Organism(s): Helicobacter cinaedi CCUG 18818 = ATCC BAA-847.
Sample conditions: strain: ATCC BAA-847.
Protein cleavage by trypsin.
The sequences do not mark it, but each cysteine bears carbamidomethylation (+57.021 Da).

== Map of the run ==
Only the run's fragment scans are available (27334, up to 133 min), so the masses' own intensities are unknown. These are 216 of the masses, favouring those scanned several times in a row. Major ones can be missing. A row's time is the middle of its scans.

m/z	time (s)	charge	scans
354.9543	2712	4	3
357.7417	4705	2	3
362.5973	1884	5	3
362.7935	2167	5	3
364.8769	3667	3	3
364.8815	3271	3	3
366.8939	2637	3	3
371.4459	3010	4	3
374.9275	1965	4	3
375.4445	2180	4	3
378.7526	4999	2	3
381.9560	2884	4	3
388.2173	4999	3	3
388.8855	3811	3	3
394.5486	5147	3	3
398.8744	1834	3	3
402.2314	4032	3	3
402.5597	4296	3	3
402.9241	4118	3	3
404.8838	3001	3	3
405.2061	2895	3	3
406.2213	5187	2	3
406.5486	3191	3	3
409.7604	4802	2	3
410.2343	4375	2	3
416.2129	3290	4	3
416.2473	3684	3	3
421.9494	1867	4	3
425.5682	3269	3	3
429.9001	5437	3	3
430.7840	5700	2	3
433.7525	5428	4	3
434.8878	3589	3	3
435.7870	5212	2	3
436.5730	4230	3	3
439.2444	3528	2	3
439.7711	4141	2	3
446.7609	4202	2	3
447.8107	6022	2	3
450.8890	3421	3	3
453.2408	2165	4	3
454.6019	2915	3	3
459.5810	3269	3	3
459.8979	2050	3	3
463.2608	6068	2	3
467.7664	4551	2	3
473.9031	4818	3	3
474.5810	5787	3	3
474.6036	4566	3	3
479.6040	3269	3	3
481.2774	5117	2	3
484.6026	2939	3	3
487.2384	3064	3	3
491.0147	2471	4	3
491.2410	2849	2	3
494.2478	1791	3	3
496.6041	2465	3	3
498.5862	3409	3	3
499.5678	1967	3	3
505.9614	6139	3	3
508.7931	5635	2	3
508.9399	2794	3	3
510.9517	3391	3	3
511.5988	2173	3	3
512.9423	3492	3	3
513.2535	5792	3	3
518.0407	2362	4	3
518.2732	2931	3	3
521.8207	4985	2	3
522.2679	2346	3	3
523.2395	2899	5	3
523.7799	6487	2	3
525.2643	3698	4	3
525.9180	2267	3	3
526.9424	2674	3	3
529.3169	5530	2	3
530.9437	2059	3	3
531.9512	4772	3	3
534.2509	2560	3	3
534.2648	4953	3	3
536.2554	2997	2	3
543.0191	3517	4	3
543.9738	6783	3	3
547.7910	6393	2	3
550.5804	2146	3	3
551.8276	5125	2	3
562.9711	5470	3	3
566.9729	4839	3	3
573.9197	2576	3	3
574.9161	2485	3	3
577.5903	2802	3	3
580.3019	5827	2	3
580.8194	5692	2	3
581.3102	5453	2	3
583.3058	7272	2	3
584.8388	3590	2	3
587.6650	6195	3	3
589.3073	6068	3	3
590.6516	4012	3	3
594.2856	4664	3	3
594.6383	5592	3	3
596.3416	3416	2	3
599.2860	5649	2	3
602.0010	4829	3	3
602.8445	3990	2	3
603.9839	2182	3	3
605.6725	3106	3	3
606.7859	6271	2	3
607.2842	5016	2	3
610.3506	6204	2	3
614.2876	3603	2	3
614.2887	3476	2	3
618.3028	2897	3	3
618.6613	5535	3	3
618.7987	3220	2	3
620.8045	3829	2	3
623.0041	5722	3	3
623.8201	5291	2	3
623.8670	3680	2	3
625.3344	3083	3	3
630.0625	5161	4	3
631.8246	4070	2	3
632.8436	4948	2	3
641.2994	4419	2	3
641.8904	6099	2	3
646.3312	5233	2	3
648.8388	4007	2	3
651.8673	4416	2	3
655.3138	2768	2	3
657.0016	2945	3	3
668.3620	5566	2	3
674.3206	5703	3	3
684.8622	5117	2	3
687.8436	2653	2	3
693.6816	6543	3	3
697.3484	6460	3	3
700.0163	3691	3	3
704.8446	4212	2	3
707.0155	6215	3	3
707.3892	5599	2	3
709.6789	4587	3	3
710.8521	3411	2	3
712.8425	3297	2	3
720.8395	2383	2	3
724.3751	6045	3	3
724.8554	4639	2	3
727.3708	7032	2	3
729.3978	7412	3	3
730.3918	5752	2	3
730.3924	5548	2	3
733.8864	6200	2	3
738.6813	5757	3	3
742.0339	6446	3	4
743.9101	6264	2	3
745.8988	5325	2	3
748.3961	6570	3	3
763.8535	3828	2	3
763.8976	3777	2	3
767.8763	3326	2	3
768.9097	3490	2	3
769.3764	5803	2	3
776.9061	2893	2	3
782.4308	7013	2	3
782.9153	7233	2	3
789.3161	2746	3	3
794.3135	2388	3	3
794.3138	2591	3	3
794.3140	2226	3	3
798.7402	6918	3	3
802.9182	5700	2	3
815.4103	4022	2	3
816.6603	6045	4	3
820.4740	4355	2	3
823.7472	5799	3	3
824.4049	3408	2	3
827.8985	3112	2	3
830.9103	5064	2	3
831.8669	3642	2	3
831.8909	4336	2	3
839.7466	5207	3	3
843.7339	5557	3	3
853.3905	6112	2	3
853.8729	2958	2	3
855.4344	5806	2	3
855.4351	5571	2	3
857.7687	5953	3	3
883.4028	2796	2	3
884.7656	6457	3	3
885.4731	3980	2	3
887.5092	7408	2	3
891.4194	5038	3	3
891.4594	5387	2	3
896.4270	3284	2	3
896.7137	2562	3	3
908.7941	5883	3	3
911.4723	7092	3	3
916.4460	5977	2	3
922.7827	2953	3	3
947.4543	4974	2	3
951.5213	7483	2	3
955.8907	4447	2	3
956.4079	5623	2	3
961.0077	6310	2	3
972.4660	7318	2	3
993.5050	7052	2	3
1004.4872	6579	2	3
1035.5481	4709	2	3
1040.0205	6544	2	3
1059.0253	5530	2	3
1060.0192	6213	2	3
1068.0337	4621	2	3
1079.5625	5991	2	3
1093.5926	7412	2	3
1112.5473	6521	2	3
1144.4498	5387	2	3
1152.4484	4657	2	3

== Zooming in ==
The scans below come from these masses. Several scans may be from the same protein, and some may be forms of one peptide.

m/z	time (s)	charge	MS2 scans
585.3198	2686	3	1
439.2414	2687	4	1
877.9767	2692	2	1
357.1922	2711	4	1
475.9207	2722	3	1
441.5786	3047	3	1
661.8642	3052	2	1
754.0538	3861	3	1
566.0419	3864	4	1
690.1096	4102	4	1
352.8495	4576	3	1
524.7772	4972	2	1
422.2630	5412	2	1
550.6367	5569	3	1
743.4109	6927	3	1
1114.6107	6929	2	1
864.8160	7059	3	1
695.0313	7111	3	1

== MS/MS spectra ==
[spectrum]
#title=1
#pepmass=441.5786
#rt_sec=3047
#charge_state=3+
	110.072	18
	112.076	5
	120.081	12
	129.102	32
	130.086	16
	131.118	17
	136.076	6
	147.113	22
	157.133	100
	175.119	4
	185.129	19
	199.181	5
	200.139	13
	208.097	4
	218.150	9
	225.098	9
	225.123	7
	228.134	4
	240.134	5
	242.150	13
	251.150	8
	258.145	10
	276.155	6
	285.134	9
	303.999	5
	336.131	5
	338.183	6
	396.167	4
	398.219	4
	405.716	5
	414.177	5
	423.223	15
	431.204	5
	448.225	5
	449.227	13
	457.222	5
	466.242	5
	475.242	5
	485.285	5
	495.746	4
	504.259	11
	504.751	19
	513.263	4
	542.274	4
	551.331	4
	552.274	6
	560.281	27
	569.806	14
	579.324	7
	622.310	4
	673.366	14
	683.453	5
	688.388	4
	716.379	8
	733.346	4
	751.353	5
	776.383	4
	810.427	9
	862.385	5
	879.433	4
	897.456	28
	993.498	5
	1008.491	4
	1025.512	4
Assigned peaks:
m/z 147.113: y1 +K
m/z 276.155: y2 +E
m/z 423.223: y3 +F
m/z 560.281: y4 +H
m/z 673.366: y5 +I
m/z 810.427: y6 +H
m/z 405.716: y6 2+
m/z 897.456: y7 +S
m/z 449.227: y7 2+
m/z 1025.512: y8 +Q
m/z 513.263: y8 2+
m/z 569.806: y9 2+ +L
m/z 185.129: b2 +AI
m/z 129.102: y1-H2O
m/z 130.086: y1-NH3
m/z 258.145: y2-H2O
m/z 542.274: y4-H2O
m/z 1008.491: y8-NH3
m/z 504.259: y8-H2O 2+
m/z 504.751: y8-NH3 2+
m/z 157.133: a2
m/z 225.098: internal SH
m/z 242.150: internal LQ
m/z 251.150: internal HI
m/z 285.134: internal HF
m/z 338.183: internal SHI
m/z 396.167: internal HFE-H2O
m/z 398.219: internal IHF
m/z 414.177: internal HFE
m/z 466.242: internal LQSH
m/z 475.242: internal SHIH
m/z 110.072: Imm-H
m/z 120.081: Imm-F
Suggested sequence: AILQSHIHFEK
Match confidence: 0.99
Other contenders: -
Source protein: Fic family protein (HCBAA847_1612, A0AAI8MPT6)

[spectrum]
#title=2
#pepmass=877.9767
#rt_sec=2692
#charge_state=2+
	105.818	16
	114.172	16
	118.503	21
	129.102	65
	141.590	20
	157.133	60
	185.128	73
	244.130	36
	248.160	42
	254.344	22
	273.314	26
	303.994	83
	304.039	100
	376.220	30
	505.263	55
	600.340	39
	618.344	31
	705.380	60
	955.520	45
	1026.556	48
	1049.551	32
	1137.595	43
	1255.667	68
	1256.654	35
Assigned peaks:
m/z 248.160: y2 +TK
m/z 376.220: y3 +Q
m/z 505.263: y4 +E
m/z 618.344: y5 +I
m/z 705.380: y6 +S
m/z 955.520: y8 +HL
m/z 1026.556: y9 +A
m/z 1255.667: y11 +TQ
m/z 185.128: b2 +AL
m/z 600.340: b6
m/z 129.102: y1-H2O
m/z 1137.595: y10-NH3
m/z 157.133: a2
m/z 244.130: internal DK
Suggested sequence: ALADKTQAHLSIEQTK at M+1
Match confidence: 0.99
Other contenders: -
Source protein: Uncharacterized protein (HCBAA847_0038, A0AAI8MKJ7)

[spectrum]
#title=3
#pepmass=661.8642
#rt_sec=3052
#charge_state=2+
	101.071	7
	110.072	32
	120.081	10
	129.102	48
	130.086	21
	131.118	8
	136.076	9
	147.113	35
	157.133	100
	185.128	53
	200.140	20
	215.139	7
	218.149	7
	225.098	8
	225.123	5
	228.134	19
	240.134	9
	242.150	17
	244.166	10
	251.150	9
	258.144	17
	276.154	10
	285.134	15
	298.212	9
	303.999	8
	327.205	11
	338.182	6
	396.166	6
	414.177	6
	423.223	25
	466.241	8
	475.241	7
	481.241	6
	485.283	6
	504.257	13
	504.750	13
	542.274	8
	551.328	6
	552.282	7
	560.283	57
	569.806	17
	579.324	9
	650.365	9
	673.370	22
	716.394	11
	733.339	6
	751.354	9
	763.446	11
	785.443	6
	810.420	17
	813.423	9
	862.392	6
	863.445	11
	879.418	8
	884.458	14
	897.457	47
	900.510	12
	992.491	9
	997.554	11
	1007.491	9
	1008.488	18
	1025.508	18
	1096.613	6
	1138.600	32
Same neutral mass as scan 1, at another charge and at about the same time. The peaks in common include that scan's y2, y3, y4, y5, y6, y7, y8 and y9 2+.
Assigned peaks:
m/z 147.113: y1 +K
m/z 276.154: y2 +E
m/z 423.223: y3 +F
m/z 560.283: y4 +H
m/z 673.370: y5 +I
m/z 810.420: y6 +H
m/z 897.457: y7 +S
m/z 1025.508: y8 +Q
m/z 1138.600: y9 +L
m/z 569.806: y9 2+
m/z 185.128: b2 +AI
m/z 298.212: b3 +L
m/z 650.365: b6 +QSH
m/z 763.446: b7 +I
m/z 900.510: b8 +H
m/z 129.102: y1-H2O
m/z 130.086: y1-NH3
m/z 258.144: y2-H2O
m/z 542.274: y4-H2O
m/z 1007.491: y8-H2O
m/z 1008.488: y8-NH3
m/z 504.257: y8-H2O 2+
m/z 504.750: y8-NH3 2+
m/z 157.133: a2
m/z 225.098: internal SH
m/z 242.150: internal LQ
m/z 251.150: internal HI
m/z 285.134: internal HF
m/z 338.182: internal SHI
m/z 396.166: internal HFE-H2O
m/z 414.177: internal HFE
m/z 466.241: internal LQSH
m/z 475.241: internal SHIH
m/z 101.071: Imm-Q
m/z 110.072: Imm-H
m/z 120.081: Imm-F
Suggested sequence: AILQSHIHFEK
Match confidence: 0.99
Other contenders: -
Source protein: Fic family protein (HCBAA847_1612, A0AAI8MPT6)

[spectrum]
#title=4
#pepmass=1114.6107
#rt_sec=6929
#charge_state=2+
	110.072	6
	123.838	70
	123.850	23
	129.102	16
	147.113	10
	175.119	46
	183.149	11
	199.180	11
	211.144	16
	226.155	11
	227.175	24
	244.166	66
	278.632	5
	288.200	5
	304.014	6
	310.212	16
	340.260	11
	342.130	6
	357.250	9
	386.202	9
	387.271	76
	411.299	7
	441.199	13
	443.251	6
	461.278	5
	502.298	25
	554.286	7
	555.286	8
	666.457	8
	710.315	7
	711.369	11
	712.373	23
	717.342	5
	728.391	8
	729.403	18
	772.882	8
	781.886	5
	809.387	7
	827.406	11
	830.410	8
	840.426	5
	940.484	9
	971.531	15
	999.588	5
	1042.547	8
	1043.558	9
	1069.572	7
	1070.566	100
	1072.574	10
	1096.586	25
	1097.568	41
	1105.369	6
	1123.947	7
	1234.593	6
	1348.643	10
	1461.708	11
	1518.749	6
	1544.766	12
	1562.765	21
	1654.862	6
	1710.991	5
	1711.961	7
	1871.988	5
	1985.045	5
Assigned peaks:
m/z 147.113: y1 +K
m/z 244.166: y2 +P
m/z 357.250: y3 +I
m/z 666.457: y6 +PIV
m/z 1654.862: y14
m/z 227.175: b2 +LL
m/z 340.260: b3 +I
m/z 411.299: b4 +A
m/z 1234.593: b10
m/z 1348.643: b11 +N
m/z 1461.708: b12 +L
m/z 1562.765: b13 +T
m/z 781.886: b13 2+
m/z 830.410: b14 2+ +P
m/z 1871.988: b16 +IV
m/z 1985.045: b17 +I
m/z 129.102: y1-H2O
m/z 226.155: y2-H2O
m/z 1544.766: b13-H2O
m/z 772.882: b13-H2O 2+
m/z 199.180: a2
m/z 310.212: internal PIV
m/z 461.278: internal LIAY
m/z 110.072: Imm-H
Suggested sequence: LLIAYSCFEHNLTPIVIPK
Match confidence: 0.99
Other contenders: -
Source protein: Fic family protein (HCBAA847_1612, A0AAI8MPT6)

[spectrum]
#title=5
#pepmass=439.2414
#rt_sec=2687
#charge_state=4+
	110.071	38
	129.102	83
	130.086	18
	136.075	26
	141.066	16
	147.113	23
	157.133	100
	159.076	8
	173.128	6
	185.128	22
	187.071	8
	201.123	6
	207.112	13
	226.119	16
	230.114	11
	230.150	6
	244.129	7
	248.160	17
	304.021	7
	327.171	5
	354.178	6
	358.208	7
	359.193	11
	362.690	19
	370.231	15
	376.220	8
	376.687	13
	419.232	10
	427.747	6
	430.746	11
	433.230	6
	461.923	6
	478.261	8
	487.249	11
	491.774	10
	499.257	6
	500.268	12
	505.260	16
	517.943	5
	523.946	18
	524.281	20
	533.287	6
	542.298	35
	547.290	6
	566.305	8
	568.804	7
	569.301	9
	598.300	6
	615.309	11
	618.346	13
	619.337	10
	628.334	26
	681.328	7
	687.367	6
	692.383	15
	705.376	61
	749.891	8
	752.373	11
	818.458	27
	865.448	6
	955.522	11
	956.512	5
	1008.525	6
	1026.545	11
Assigned peaks:
m/z 147.113: y1 +K
m/z 248.160: y2 +T
m/z 376.220: y3 +Q
m/z 505.260: y4 +E
m/z 618.346: y5 +I
m/z 705.376: y6 +S
m/z 818.458: y7 +L
m/z 955.522: y8 +H
m/z 478.261: y8 2+
m/z 1026.545: y9 +A
m/z 628.334: y11 2+ +TQ
m/z 419.232: y11 3+
m/z 692.383: y12 2+ +K
m/z 461.923: y12 3+
m/z 749.891: y13 2+ +D
m/z 500.268: y13 3+
m/z 523.946: y14 3+ +A
m/z 185.128: b2 +AL
m/z 568.804: b11 2+
m/z 129.102: y1-H2O
m/z 130.086: y1-NH3
m/z 230.150: y2-H2O
m/z 358.208: y3-H2O
m/z 359.193: y3-NH3
m/z 487.249: y4-H2O
m/z 244.129: y4-H2O 2+
m/z 687.367: y6-H2O
m/z 569.301: y10-NH3 2+
m/z 619.337: y11-H2O 2+
m/z 157.133: a2
m/z 159.076: internal AD-CO
m/z 173.128: internal LS-CO
m/z 187.071: internal AD
m/z 201.123: internal LS
m/z 230.114: internal TQ
m/z 110.071: Imm-H
m/z 524.281: y14 3+ 13C
Suggested sequence: ALADKTQAHLSIEQTK
Match confidence: 0.99
Other contenders: -
Source protein: Uncharacterized protein (HCBAA847_0038, A0AAI8MKJ7)

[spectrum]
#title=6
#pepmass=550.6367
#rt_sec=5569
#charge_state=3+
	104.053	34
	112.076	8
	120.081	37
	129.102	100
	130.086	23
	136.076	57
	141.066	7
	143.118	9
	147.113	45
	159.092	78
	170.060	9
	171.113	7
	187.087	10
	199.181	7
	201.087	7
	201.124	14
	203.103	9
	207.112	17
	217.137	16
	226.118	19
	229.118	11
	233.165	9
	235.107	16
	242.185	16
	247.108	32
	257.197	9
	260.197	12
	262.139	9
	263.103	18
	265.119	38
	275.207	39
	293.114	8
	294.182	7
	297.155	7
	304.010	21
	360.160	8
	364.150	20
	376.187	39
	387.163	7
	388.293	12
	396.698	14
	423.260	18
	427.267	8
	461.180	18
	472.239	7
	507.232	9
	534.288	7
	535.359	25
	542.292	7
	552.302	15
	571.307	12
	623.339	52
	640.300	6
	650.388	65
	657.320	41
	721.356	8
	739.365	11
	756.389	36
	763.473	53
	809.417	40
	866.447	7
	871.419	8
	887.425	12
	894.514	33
Assigned peaks:
m/z 147.113: y1 +K
m/z 275.207: y2 +K
m/z 388.293: y3 +I
m/z 535.359: y4 +F
m/z 650.388: y5 +D
m/z 763.473: y6 +I
m/z 894.514: y7 +M
m/z 427.267: b4
m/z 542.292: b5 +D
m/z 657.320: b6 +D
m/z 756.389: b7 +V
m/z 887.425: b8 +M
m/z 129.102: y1-H2O
m/z 130.086: y1-NH3
m/z 257.197: y2-H2O
m/z 297.155: b3-NH3
m/z 640.300: b6-NH3
m/z 739.365: b7-NH3
m/z 360.160: internal MID
m/z 376.187: internal IDF
m/z 472.239: internal KIDD
m/z 104.053: Imm-M
m/z 120.081: Imm-F
Suggested sequence: ANKIDDVMIDFIKK
Match confidence: 0.99
Other contenders: -
Source protein: Fic family protein (HCBAA847_1612, A0AAI8MPT6)
Apparently also in the isolation window: EYWAEYLK (2+, m/z 551.27): y2 260.197, b2 293.114, y3 423.260, y4 552.302, y5 623.339, y6 809.417

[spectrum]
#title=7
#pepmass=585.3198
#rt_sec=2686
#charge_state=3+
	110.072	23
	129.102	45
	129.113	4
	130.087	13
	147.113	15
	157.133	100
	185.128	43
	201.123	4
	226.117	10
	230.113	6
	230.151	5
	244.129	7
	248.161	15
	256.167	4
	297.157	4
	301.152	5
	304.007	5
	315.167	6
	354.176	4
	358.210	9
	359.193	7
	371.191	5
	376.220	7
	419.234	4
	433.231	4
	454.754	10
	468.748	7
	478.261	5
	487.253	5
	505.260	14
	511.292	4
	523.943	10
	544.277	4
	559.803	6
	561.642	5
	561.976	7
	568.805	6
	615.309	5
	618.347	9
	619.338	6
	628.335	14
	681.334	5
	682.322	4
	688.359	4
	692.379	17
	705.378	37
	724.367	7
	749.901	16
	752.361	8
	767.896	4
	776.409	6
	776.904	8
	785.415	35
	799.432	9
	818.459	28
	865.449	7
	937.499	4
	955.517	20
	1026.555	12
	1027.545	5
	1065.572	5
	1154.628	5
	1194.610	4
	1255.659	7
Same neutral mass as scan 5, in a different charge state and at about the same time. Shared peaks include scan 5's y7, y8, y8 2+, y9, y11 2+, y12 2+, y13 2+ and y14 3+.
Assigned peaks:
m/z 147.113: y1 +K
m/z 248.161: y2 +T
m/z 376.220: y3 +Q
m/z 505.260: y4 +E
m/z 618.347: y5 +I
m/z 705.378: y6 +S
m/z 818.459: y7 +L
m/z 955.517: y8 +H
m/z 478.261: y8 2+
m/z 1026.555: y9 +A
m/z 1154.628: y10 +Q
m/z 1255.659: y11 +T
m/z 628.335: y11 2+
m/z 692.379: y12 2+ +K
m/z 749.901: y13 2+ +D
m/z 785.415: y14 2+ +A
m/z 523.943: y14 3+
m/z 561.642: y15 3+ +L
m/z 185.128: b2 +AL
m/z 256.167: b3 +A
m/z 371.191: b4 +D
m/z 799.432: b8
m/z 468.748: b9 2+ +H
m/z 568.805: b11 2+ +LS
m/z 129.102: y1-H2O
m/z 130.087: y1-NH3
m/z 230.151: y2-H2O
m/z 358.210: y3-H2O
m/z 359.193: y3-NH3
m/z 487.253: y4-H2O
m/z 244.129: y4-H2O 2+
m/z 688.359: y6-NH3
m/z 937.499: y8-H2O
m/z 619.338: y11-H2O 2+
m/z 776.409: y14-H2O 2+
m/z 776.904: y14-NH3 2+
m/z 559.803: b11-H2O 2+
m/z 157.133: a2
m/z 201.123: internal LS
m/z 230.113: internal TQ
m/z 301.152: internal TQA
m/z 315.167: internal ADK
m/z 110.072: Imm-H
m/z 561.976: y15 3+ 13C
Suggested sequence: ALADKTQAHLSIEQTK
Match confidence: 0.99
Other contenders: -
Source protein: Uncharacterized protein (HCBAA847_0038, A0AAI8MKJ7)

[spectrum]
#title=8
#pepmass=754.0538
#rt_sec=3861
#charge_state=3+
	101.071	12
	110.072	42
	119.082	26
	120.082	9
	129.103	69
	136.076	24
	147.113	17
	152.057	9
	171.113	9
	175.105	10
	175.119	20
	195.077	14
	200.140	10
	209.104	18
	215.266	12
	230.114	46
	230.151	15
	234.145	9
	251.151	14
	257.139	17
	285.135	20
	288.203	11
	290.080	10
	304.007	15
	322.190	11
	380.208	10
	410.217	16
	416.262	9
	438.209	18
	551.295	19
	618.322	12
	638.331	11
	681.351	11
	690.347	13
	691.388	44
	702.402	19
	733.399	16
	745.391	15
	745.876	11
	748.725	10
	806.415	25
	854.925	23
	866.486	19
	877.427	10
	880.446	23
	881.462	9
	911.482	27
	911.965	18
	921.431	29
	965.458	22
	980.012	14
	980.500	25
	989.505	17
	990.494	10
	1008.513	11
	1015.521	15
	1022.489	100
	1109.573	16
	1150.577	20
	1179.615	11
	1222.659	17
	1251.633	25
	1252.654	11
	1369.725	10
Assigned peaks:
m/z 175.119: y1 +R
m/z 288.203: y2 +L
m/z 416.262: y3 +Q
m/z 691.388: y5 +FQ
m/z 806.415: y6 +D
m/z 921.431: y7 +D
m/z 1022.489: y8 +T
m/z 1150.577: y9 +K
m/z 1251.633: y10 +T
m/z 690.347: y11 2+ +Q
m/z 854.925: y14 2+ +SIE
m/z 911.482: y15 2+ +L
m/z 980.012: y16 2+ +H
m/z 1015.521: y17 2+ +A
m/z 230.114: b2 +TQ
m/z 438.209: b4 +AH
m/z 551.295: b5 +L
m/z 638.331: b6 +S
m/z 880.446: b8 +IE
m/z 1008.513: b9 +Q
m/z 1109.573: b10 +T
m/z 681.351: y11-H2O 2+
m/z 745.876: y12-H2O 2+
m/z 733.399: b7-H2O
m/z 990.494: b9-H2O
m/z 410.217: a4
m/z 209.104: internal AH
m/z 230.151: internal TK
m/z 251.151: internal HL
m/z 322.190: internal AHL
m/z 101.071: Imm-Q
m/z 110.072: Imm-H
m/z 120.082: Imm-F
Suggested sequence: TQAHLSIEQTKTDDFQQLR at M+1
Match confidence: 0.99
Other contenders: -
Source protein: Uncharacterized protein (HCBAA847_0038, A0AAI8MKJ7)

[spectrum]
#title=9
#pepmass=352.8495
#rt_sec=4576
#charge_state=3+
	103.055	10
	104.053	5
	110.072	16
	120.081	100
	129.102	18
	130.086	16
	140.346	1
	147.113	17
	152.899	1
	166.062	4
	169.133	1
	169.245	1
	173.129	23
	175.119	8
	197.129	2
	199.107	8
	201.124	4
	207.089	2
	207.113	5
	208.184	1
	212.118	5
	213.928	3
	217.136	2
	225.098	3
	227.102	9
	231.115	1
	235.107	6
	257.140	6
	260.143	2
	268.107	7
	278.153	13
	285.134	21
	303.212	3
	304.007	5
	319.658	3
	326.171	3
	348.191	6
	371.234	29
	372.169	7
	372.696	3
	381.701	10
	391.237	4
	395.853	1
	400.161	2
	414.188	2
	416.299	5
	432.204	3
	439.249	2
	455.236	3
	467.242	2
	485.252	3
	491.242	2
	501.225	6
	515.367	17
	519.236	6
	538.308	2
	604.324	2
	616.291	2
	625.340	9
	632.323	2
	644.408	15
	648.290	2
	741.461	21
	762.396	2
Assigned peaks:
m/z 147.113: y1 +K
m/z 278.153: y2 +M
m/z 391.237: y3 +I
m/z 538.308: y4 +F
m/z 625.340: y5 +S
m/z 762.396: y6 +H
m/z 381.701: y6 2+
m/z 455.236: y7 2+ +F
m/z 432.204: b3 +FFH
m/z 519.236: b4 +S
m/z 129.102: y1-H2O
m/z 130.086: y1-NH3
m/z 260.143: y2-H2O
m/z 372.696: y6-H2O 2+
m/z 414.188: b3-H2O
m/z 501.225: b4-H2O
m/z 648.290: b5-H2O
m/z 491.242: a4
m/z 207.089: internal HS-H2O
m/z 207.113: internal SF-CO
m/z 225.098: internal HS
m/z 235.107: internal SF
m/z 257.140: internal FH-CO
m/z 285.134: internal FH
m/z 348.191: internal SFI
m/z 372.169: internal FHS
m/z 485.252: internal HSFI
m/z 104.053: Imm-M
m/z 110.072: Imm-H
m/z 120.081: Imm-F
Suggested sequence: FFHSFIMK
Match confidence: 0.99
Other contenders: -
Source protein: Fic family protein (HCBAA847_1612, A0AAI8MPT6)
Apparently also in the isolation window: LSIPEVLKR (3+, m/z 352.23): y1 175.119, b2 201.124, y2 303.212, y3 416.299, y4 515.367, y5 644.408, y6 741.461

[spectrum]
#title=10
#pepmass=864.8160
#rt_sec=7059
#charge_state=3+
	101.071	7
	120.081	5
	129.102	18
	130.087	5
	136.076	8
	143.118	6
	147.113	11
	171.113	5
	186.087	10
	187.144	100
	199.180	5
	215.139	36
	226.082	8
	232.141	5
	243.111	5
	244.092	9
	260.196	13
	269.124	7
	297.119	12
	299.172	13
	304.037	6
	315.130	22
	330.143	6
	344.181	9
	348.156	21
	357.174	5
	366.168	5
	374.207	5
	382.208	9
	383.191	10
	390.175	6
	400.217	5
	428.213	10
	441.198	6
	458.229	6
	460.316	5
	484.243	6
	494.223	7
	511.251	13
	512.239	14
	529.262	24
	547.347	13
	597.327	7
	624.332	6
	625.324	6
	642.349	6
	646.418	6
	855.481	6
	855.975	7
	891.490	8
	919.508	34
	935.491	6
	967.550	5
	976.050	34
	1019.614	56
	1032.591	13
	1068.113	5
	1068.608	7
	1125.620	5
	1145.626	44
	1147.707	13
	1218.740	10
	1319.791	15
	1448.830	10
Assigned peaks:
m/z 147.113: y1 +K
m/z 260.196: y2 +L
m/z 187.144: y3 2+ +L
m/z 460.316: y4 +S
m/z 547.347: y5 +S
m/z 646.418: y6 +V
m/z 1019.614: y9 +PYL
m/z 1147.707: y10 +K
m/z 1218.740: y11 +A
m/z 1319.791: y12 +T
m/z 1448.830: y13 +E
m/z 855.481: y15 2+ +NF
m/z 919.508: y17 2+ +GA
m/z 976.050: y18 2+ +I
m/z 1032.591: y19 2+ +I
m/z 1068.113: y20 2+ +A
m/z 215.139: b2 +TL
m/z 344.181: b3 +E
m/z 458.229: b4 +N
m/z 529.262: b5 +A
m/z 642.349: b6 +I
m/z 129.102: y1-H2O
m/z 130.087: y1-NH3
m/z 441.198: b4-NH3
m/z 511.251: b5-H2O
m/z 512.239: b5-NH3
m/z 624.332: b6-H2O
m/z 625.324: b6-NH3
m/z 143.118: internal IG-CO
m/z 171.113: internal IG
m/z 186.087: internal NA
m/z 226.082: internal EN-H2O
m/z 243.111: internal GAN
m/z 244.092: internal EN
m/z 297.119: internal ENA-H2O
m/z 299.172: internal NAI
m/z 315.130: internal ENA
m/z 357.174: internal LEN
m/z 374.207: internal PYL
m/z 390.175: internal GANF
m/z 428.213: internal LENA
m/z 120.081: Imm-F
m/z 136.076: Imm-Y
m/z 855.975: y15 2+ 13C
m/z 1068.608: y20 2+ 13C
Suggested sequence: TLENAIIGANFETAKPYLVSSLLK
Match confidence: 0.99
Other contenders: -
Source protein: Fic family protein (HCBAA847_1612, A0AAI8MPT6)

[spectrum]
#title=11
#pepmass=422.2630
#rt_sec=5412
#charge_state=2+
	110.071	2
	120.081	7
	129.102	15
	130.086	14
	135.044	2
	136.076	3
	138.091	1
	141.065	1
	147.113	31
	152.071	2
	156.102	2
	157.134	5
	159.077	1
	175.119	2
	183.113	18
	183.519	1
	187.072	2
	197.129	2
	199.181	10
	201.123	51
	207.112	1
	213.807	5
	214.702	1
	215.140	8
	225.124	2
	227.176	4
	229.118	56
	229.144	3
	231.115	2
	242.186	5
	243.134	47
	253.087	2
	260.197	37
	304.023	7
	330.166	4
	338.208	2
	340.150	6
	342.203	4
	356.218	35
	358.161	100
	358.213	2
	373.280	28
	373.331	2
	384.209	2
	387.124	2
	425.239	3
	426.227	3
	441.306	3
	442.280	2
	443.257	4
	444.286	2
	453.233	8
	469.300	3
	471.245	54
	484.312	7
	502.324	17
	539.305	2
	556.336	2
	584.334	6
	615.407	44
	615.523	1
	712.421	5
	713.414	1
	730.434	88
Assigned peaks:
m/z 147.113: y1 +K
m/z 260.197: y2 +I
m/z 373.280: y3 +L
m/z 502.324: y4 +E
m/z 615.407: y5 +L
m/z 730.434: y6 +D
m/z 229.118: b2 +ID
m/z 342.203: b3 +L
m/z 471.245: b4 +E
m/z 584.334: b5 +L
m/z 129.102: y1-H2O
m/z 130.086: y1-NH3
m/z 242.186: y2-H2O
m/z 484.312: y4-H2O
m/z 712.421: y6-H2O
m/z 713.414: y6-NH3
m/z 453.233: b4-H2O
m/z 201.123: a2
m/z 556.336: a5
m/z 199.181: internal LI-CO
m/z 215.140: internal LE-CO
m/z 225.124: internal LE-H2O
m/z 227.176: internal LI
m/z 243.134: internal LE
m/z 338.208: internal LEL-H2O
m/z 340.150: internal DLE-H2O
m/z 356.218: internal LEL
m/z 358.161: internal DLE
m/z 469.300: internal LELI
Suggested sequence: IDLELIK
Match confidence: 0.99
Other contenders: -
Source protein: Fic family protein (HCBAA847_1612, A0AAI8MPT6)

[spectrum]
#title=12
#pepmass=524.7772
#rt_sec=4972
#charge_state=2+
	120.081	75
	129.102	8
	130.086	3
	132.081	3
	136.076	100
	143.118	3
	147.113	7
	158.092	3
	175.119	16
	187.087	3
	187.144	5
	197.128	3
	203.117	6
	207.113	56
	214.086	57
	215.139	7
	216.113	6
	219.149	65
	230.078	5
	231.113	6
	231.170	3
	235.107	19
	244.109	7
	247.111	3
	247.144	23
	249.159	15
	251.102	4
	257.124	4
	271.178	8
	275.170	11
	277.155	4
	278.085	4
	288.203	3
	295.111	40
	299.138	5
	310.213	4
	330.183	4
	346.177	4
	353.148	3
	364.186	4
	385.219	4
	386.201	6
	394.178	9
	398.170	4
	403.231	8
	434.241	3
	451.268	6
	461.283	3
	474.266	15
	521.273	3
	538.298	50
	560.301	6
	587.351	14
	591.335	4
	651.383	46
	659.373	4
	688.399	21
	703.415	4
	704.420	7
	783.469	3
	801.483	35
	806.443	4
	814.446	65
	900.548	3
Assigned peaks:
m/z 175.119: y1 +R
m/z 288.203: y2 +L
m/z 451.268: y3 +Y
m/z 538.298: y4 +S
m/z 651.383: y5 +I
m/z 814.446: y6 +Y
m/z 235.107: b2 +AY
m/z 398.170: b3 +Y
m/z 158.092: y1-NH3
m/z 271.178: y2-NH3
m/z 434.241: y3-NH3
m/z 521.273: y4-NH3
m/z 207.113: a2
m/z 249.159: internal YI-CO
m/z 251.102: internal SY
m/z 277.155: internal YI
m/z 346.177: internal YIS-H2O
m/z 364.186: internal YIS
m/z 136.076: Imm-Y
Suggested sequence: AYYISYLR
Match confidence: 0.99
Other contenders: -
Source protein: Fic family protein (HCBAA847_1612, A0AAI8MPT6)

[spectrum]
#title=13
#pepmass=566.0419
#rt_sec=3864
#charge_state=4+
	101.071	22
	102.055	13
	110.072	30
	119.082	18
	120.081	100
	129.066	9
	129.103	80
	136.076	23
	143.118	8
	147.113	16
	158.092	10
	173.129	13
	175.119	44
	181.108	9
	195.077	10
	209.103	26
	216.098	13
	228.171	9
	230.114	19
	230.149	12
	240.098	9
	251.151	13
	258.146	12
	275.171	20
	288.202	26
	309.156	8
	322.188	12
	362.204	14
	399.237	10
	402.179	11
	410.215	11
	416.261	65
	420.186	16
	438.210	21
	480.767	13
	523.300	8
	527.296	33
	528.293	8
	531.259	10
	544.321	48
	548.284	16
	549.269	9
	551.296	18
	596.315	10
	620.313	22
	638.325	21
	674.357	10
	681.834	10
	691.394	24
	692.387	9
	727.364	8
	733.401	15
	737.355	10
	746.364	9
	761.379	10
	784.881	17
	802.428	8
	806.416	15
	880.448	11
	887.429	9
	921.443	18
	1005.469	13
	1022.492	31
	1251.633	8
Assigned peaks:
m/z 175.119: y1 +R
m/z 288.202: y2 +L
m/z 416.261: y3 +Q
m/z 544.321: y4 +Q
m/z 691.394: y5 +F
m/z 806.416: y6 +D
m/z 921.443: y7 +D
m/z 1022.492: y8 +T
m/z 1251.633: y10 +TK
m/z 230.114: b2 +TQ
m/z 438.210: b4 +AH
m/z 551.296: b5 +L
m/z 638.325: b6 +S
m/z 880.448: b8 +IE
m/z 727.364: b13 2+
m/z 784.881: b14 2+ +D
m/z 158.092: y1-NH3
m/z 399.237: y3-NH3
m/z 527.296: y4-NH3
m/z 674.357: y5-NH3
m/z 1005.469: y8-NH3
m/z 681.834: y11-NH3 2+
m/z 746.364: y12-NH3 2+
m/z 620.313: b6-H2O
m/z 733.401: b7-H2O
m/z 410.215: a4
m/z 523.300: a5
m/z 181.108: internal AH-CO
m/z 209.103: internal AH
m/z 230.149: internal TK
m/z 251.151: internal HL
m/z 322.188: internal AHL
m/z 101.071: Imm-Q
m/z 102.055: Imm-E
m/z 110.072: Imm-H
m/z 120.081: Imm-F
Suggested sequence: TQAHLSIEQTKTDDFQQLR at M+2
Match confidence: 0.99
Other contenders: -
Source protein: Uncharacterized protein (HCBAA847_0038, A0AAI8MKJ7)

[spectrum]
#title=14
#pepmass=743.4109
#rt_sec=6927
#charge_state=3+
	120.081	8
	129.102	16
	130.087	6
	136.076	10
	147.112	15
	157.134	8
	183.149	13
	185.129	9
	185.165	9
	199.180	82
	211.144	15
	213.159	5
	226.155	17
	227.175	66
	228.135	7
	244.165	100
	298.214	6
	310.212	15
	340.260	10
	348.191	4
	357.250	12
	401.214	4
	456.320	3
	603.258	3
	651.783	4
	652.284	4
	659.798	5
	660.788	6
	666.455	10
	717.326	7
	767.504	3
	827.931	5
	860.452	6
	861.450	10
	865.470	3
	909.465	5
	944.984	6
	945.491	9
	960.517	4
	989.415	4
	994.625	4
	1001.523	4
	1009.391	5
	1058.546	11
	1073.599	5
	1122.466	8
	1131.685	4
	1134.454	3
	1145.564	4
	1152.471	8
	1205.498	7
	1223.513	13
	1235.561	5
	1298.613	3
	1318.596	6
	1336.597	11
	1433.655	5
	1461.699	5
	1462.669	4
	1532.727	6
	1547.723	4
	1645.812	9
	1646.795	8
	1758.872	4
Same neutral mass as scan 4, in a different charge state and at about the same time. Shared peaks include that scan's b2, b3, b12, y1, y2, y3 and y6.
Assigned peaks:
m/z 147.112: y1 +K
m/z 244.165: y2 +P
m/z 357.250: y3 +I
m/z 456.320: y4 +V
m/z 666.455: y6 +PI
m/z 767.504: y7 +T
m/z 994.625: y9 +NL
m/z 1131.685: y10 +H
m/z 827.931: y14 2+
m/z 909.465: y15 2+ +Y
m/z 944.984: y16 2+ +A
m/z 1001.523: y17 2+ +I
m/z 227.175: b2 +LL
m/z 340.260: b3 +I
m/z 1461.699: b12
m/z 129.102: y1-H2O
m/z 130.087: y1-NH3
m/z 226.155: y2-H2O
m/z 199.180: a2
m/z 157.134: internal IA-CO
m/z 183.149: internal PI-CO
m/z 185.129: internal IA
m/z 185.165: internal IV-CO
m/z 211.144: internal PI
m/z 213.159: internal IV
m/z 228.135: internal NL
m/z 298.214: internal LIA
m/z 310.212: internal PIV
m/z 348.191: internal IAY
m/z 120.081: Imm-F
m/z 136.076: Imm-Y
m/z 945.491: y16 2+ 13C
Suggested sequence: LLIAYSCFEHNLTPIVIPK
Match confidence: 0.99
Other contenders: -
Source protein: Fic family protein (HCBAA847_1612, A0AAI8MPT6)

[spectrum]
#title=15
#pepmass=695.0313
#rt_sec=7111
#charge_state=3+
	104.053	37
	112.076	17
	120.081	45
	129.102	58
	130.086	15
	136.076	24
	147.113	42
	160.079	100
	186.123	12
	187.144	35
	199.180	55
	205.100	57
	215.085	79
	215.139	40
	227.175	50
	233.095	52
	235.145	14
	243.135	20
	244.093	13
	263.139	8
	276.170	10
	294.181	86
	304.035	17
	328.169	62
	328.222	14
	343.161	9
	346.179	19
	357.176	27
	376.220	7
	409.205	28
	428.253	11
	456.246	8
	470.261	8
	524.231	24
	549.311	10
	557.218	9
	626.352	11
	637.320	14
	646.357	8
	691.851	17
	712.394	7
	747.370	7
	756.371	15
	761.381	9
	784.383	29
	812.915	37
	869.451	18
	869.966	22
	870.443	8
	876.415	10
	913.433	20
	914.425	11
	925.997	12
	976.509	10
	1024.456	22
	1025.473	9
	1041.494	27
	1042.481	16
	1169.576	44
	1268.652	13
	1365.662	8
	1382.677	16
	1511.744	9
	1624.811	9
Assigned peaks:
m/z 147.113: y1 +K
m/z 294.181: y2 +F
m/z 409.205: y3 +D
m/z 524.231: y4 +D
m/z 637.320: y5 +L
m/z 784.383: y6 +F
m/z 913.433: y7 +E
m/z 1041.494: y8 +Q
m/z 1169.576: y9 +K
m/z 1268.652: y10 +V
m/z 1382.677: y11 +N
m/z 691.851: y11 2+
m/z 1511.744: y12 +E
m/z 756.371: y12 2+
m/z 1624.811: y13 +L
m/z 812.915: y13 2+
m/z 869.451: y14 2+ +I
m/z 925.997: y15 2+ +L
m/z 976.509: y16 2+ +T
m/z 233.095: b2 +MT
m/z 346.179: b3 +L
m/z 129.102: y1-H2O
m/z 130.086: y1-NH3
m/z 276.170: y2-H2O
m/z 1024.456: y8-NH3
m/z 1365.662: y11-NH3
m/z 747.370: y12-H2O 2+
m/z 215.085: b2-H2O
m/z 328.169: b3-H2O
m/z 205.100: a2
m/z 187.144: internal TL-CO
m/z 199.180: internal LI-CO
m/z 215.139: internal TL
m/z 227.175: internal LI
m/z 243.135: internal LE
m/z 244.093: internal EN
m/z 328.222: internal TLI
m/z 343.161: internal ENV
m/z 357.176: internal LEN
m/z 456.246: internal LENV
m/z 470.261: internal ILEN
m/z 104.053: Imm-M
m/z 120.081: Imm-F
Suggested sequence: MTLILENVKQEFLDDFK
Match confidence: 0.99
Other contenders: -
Source protein: Uncharacterized protein (HCBAA847_0038, A0AAI8MKJ7)

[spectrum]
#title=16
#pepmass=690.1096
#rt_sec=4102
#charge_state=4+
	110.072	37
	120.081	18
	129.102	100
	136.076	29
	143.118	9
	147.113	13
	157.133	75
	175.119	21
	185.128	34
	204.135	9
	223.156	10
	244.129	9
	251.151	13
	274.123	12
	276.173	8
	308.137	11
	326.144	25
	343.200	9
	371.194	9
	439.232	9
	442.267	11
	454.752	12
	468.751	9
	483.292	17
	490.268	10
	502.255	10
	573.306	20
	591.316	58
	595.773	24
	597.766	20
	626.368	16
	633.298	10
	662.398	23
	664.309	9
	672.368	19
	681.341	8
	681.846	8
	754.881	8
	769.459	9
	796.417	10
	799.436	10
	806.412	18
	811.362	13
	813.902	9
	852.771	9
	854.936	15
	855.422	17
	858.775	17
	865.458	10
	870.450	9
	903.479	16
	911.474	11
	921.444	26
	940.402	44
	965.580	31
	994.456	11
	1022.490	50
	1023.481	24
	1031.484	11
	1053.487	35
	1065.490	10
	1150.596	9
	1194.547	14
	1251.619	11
Compared with scan 7, the neutral mass is about 1003.47 Da heavier. The peaks in common include scan 7's b2, b4, b8 and b9 2+. Moved by the same mass: scan 7's y1 to 1150.596 (y9 here), y2 to 1251.619 (y10 here).
Assigned peaks:
m/z 175.119: y1 +R
m/z 806.412: y6
m/z 921.444: y7 +D
m/z 1022.490: y8 +T
m/z 1150.596: y9 +K
m/z 1251.619: y10 +T
m/z 754.881: y12 2+ +EQ
m/z 854.936: y14 2+ +SI
m/z 911.474: y15 2+ +L
m/z 796.417: y20 3+
m/z 185.128: b2 +AL
m/z 371.194: b4 +AD
m/z 799.436: b8
m/z 468.751: b9 2+ +H
m/z 681.341: y11-H2O 2+
m/z 681.846: y11-NH3 2+
m/z 157.133: a2
m/z 343.200: a4
m/z 110.072: Imm-H
m/z 120.081: Imm-F
Suggested sequence: ALADKTQAHLSIEQTKTDDFQQLR
Match confidence: 0.99
Other contenders: -
Source protein: Uncharacterized protein (HCBAA847_0038, A0AAI8MKJ7)

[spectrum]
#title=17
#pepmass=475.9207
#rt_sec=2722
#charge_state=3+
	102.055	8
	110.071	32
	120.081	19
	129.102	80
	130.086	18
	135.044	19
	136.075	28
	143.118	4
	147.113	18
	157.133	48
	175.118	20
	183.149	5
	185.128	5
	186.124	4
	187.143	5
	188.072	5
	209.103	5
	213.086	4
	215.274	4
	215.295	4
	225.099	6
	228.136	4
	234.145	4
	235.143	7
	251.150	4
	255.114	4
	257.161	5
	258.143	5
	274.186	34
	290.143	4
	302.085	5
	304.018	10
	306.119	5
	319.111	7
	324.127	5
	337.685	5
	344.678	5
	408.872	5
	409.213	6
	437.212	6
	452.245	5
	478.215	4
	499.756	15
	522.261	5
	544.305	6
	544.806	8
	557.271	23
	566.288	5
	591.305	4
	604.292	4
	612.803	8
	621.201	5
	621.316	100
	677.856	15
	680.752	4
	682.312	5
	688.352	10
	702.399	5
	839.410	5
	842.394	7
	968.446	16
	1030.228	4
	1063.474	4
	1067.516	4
Assigned peaks:
m/z 175.118: y1 +R
m/z 274.186: y2 +V
m/z 566.288: y4 +YE
m/z 842.394: y6 +EF
m/z 499.756: y7 2+ +R
m/z 557.271: y8 2+ +D
m/z 621.316: y9 2+ +K
m/z 677.856: y10 2+ +I
m/z 185.128: b2 +AI
m/z 257.161: y2-NH3
m/z 612.803: y9-NH3 2+
m/z 157.133: a2
m/z 102.055: Imm-E
m/z 120.081: Imm-F
m/z 136.075: Imm-Y
Suggested sequence: AIKDREFYEVR
Match confidence: 0.99
Other contenders: -
Source protein: Fic family protein (HCBAA847_1612, A0AAI8MPT6)

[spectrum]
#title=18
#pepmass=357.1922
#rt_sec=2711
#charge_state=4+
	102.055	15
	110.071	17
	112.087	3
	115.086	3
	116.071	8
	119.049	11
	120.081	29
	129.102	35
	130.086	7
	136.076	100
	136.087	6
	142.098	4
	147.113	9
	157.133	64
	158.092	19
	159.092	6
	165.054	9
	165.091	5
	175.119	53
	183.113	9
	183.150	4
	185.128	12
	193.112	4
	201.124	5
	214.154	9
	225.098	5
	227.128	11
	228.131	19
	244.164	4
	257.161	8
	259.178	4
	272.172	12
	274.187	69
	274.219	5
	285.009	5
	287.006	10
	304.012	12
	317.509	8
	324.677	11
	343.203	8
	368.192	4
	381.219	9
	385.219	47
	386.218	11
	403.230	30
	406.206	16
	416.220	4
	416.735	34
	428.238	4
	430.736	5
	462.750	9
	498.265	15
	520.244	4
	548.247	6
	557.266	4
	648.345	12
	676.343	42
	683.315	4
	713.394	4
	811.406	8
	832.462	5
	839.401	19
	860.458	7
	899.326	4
The same neutral mass as scan 17, at another charge and at about the same time. Recurring here: scan 17's b2, y1, y2 and y8 2+.
Assigned peaks:
m/z 175.119: y1 +R
m/z 274.187: y2 +V
m/z 403.230: y3 +E
m/z 557.266: y8 2+
m/z 185.128: b2 +AI
m/z 713.394: b6
m/z 860.458: b7 +F
m/z 430.736: b7 2+
m/z 158.092: y1-NH3
m/z 257.161: y2-NH3
m/z 385.219: y3-H2O
m/z 193.112: y3-H2O 2+
m/z 157.133: a2
m/z 832.462: a7
m/z 548.247: internal DREF
m/z 102.055: Imm-E
m/z 112.087: Imm-R-NH3
m/z 120.081: Imm-F
m/z 136.076: Imm-Y
Suggested sequence: AIKDREFYEVR
Match confidence: 0.99
Other contenders: -
Source protein: Fic family protein (HCBAA847_1612, A0AAI8MPT6)

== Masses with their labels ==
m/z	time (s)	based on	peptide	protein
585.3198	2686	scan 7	ALADKTQAHLSIEQTK	Uncharacterized protein (A0AAI8MKJ7)
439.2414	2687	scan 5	ALADKTQAHLSIEQTK	Uncharacterized protein (A0AAI8MKJ7)
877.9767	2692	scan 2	ALADKTQAHLSIEQTK at M+1	Uncharacterized protein (A0AAI8MKJ7)
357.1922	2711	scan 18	AIKDREFYEVR	Fic family protein (A0AAI8MPT6)
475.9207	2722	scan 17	AIKDREFYEVR	Fic family protein (A0AAI8MPT6)
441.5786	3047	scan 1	AILQSHIHFEK	Fic family protein (A0AAI8MPT6)
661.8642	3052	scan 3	AILQSHIHFEK	Fic family protein (A0AAI8MPT6)
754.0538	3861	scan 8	TQAHLSIEQTKTDDFQQLR at M+1	Uncharacterized protein (A0AAI8MKJ7)
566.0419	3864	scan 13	TQAHLSIEQTKTDDFQQLR at M+2	Uncharacterized protein (A0AAI8MKJ7)
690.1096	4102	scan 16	ALADKTQAHLSIEQTKTDDFQQLR	Uncharacterized protein (A0AAI8MKJ7)
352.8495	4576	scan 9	FFHSFIMK	Fic family protein (A0AAI8MPT6)
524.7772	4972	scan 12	AYYISYLR	Fic family protein (A0AAI8MPT6)
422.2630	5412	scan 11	IDLELIK	Fic family protein (A0AAI8MPT6)
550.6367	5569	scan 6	ANKIDDVMIDFIKK	Fic family protein (A0AAI8MPT6)
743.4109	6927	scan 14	LLIAYSCFEHNLTPIVIPK	Fic family protein (A0AAI8MPT6)
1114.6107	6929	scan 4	LLIAYSCFEHNLTPIVIPK	Fic family protein (A0AAI8MPT6)
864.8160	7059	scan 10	TLENAIIGANFETAKPYLVSSLLK	Fic family protein (A0AAI8MPT6)
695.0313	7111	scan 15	MTLILENVKQEFLDDFK	Uncharacterized protein (A0AAI8MKJ7)

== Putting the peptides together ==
- Scans 1, 3, 4, 6, 9, 10, 11, 12, 14, 17 and 18: 8 peptides of Fic family protein (HCBAA847_1612, A0AAI8MPT6). These scans cover residues 45-55, 74-88, 99-122, 144-154, 168-186 and 190-211 of its 240 residues.
- Scans 2, 5, 7, 8, 13, 15 and 16: 4 peptides of Uncharacterized protein (HCBAA847_0038, A0AAI8MKJ7). These scans cover residues 1-41 of its 63 residues.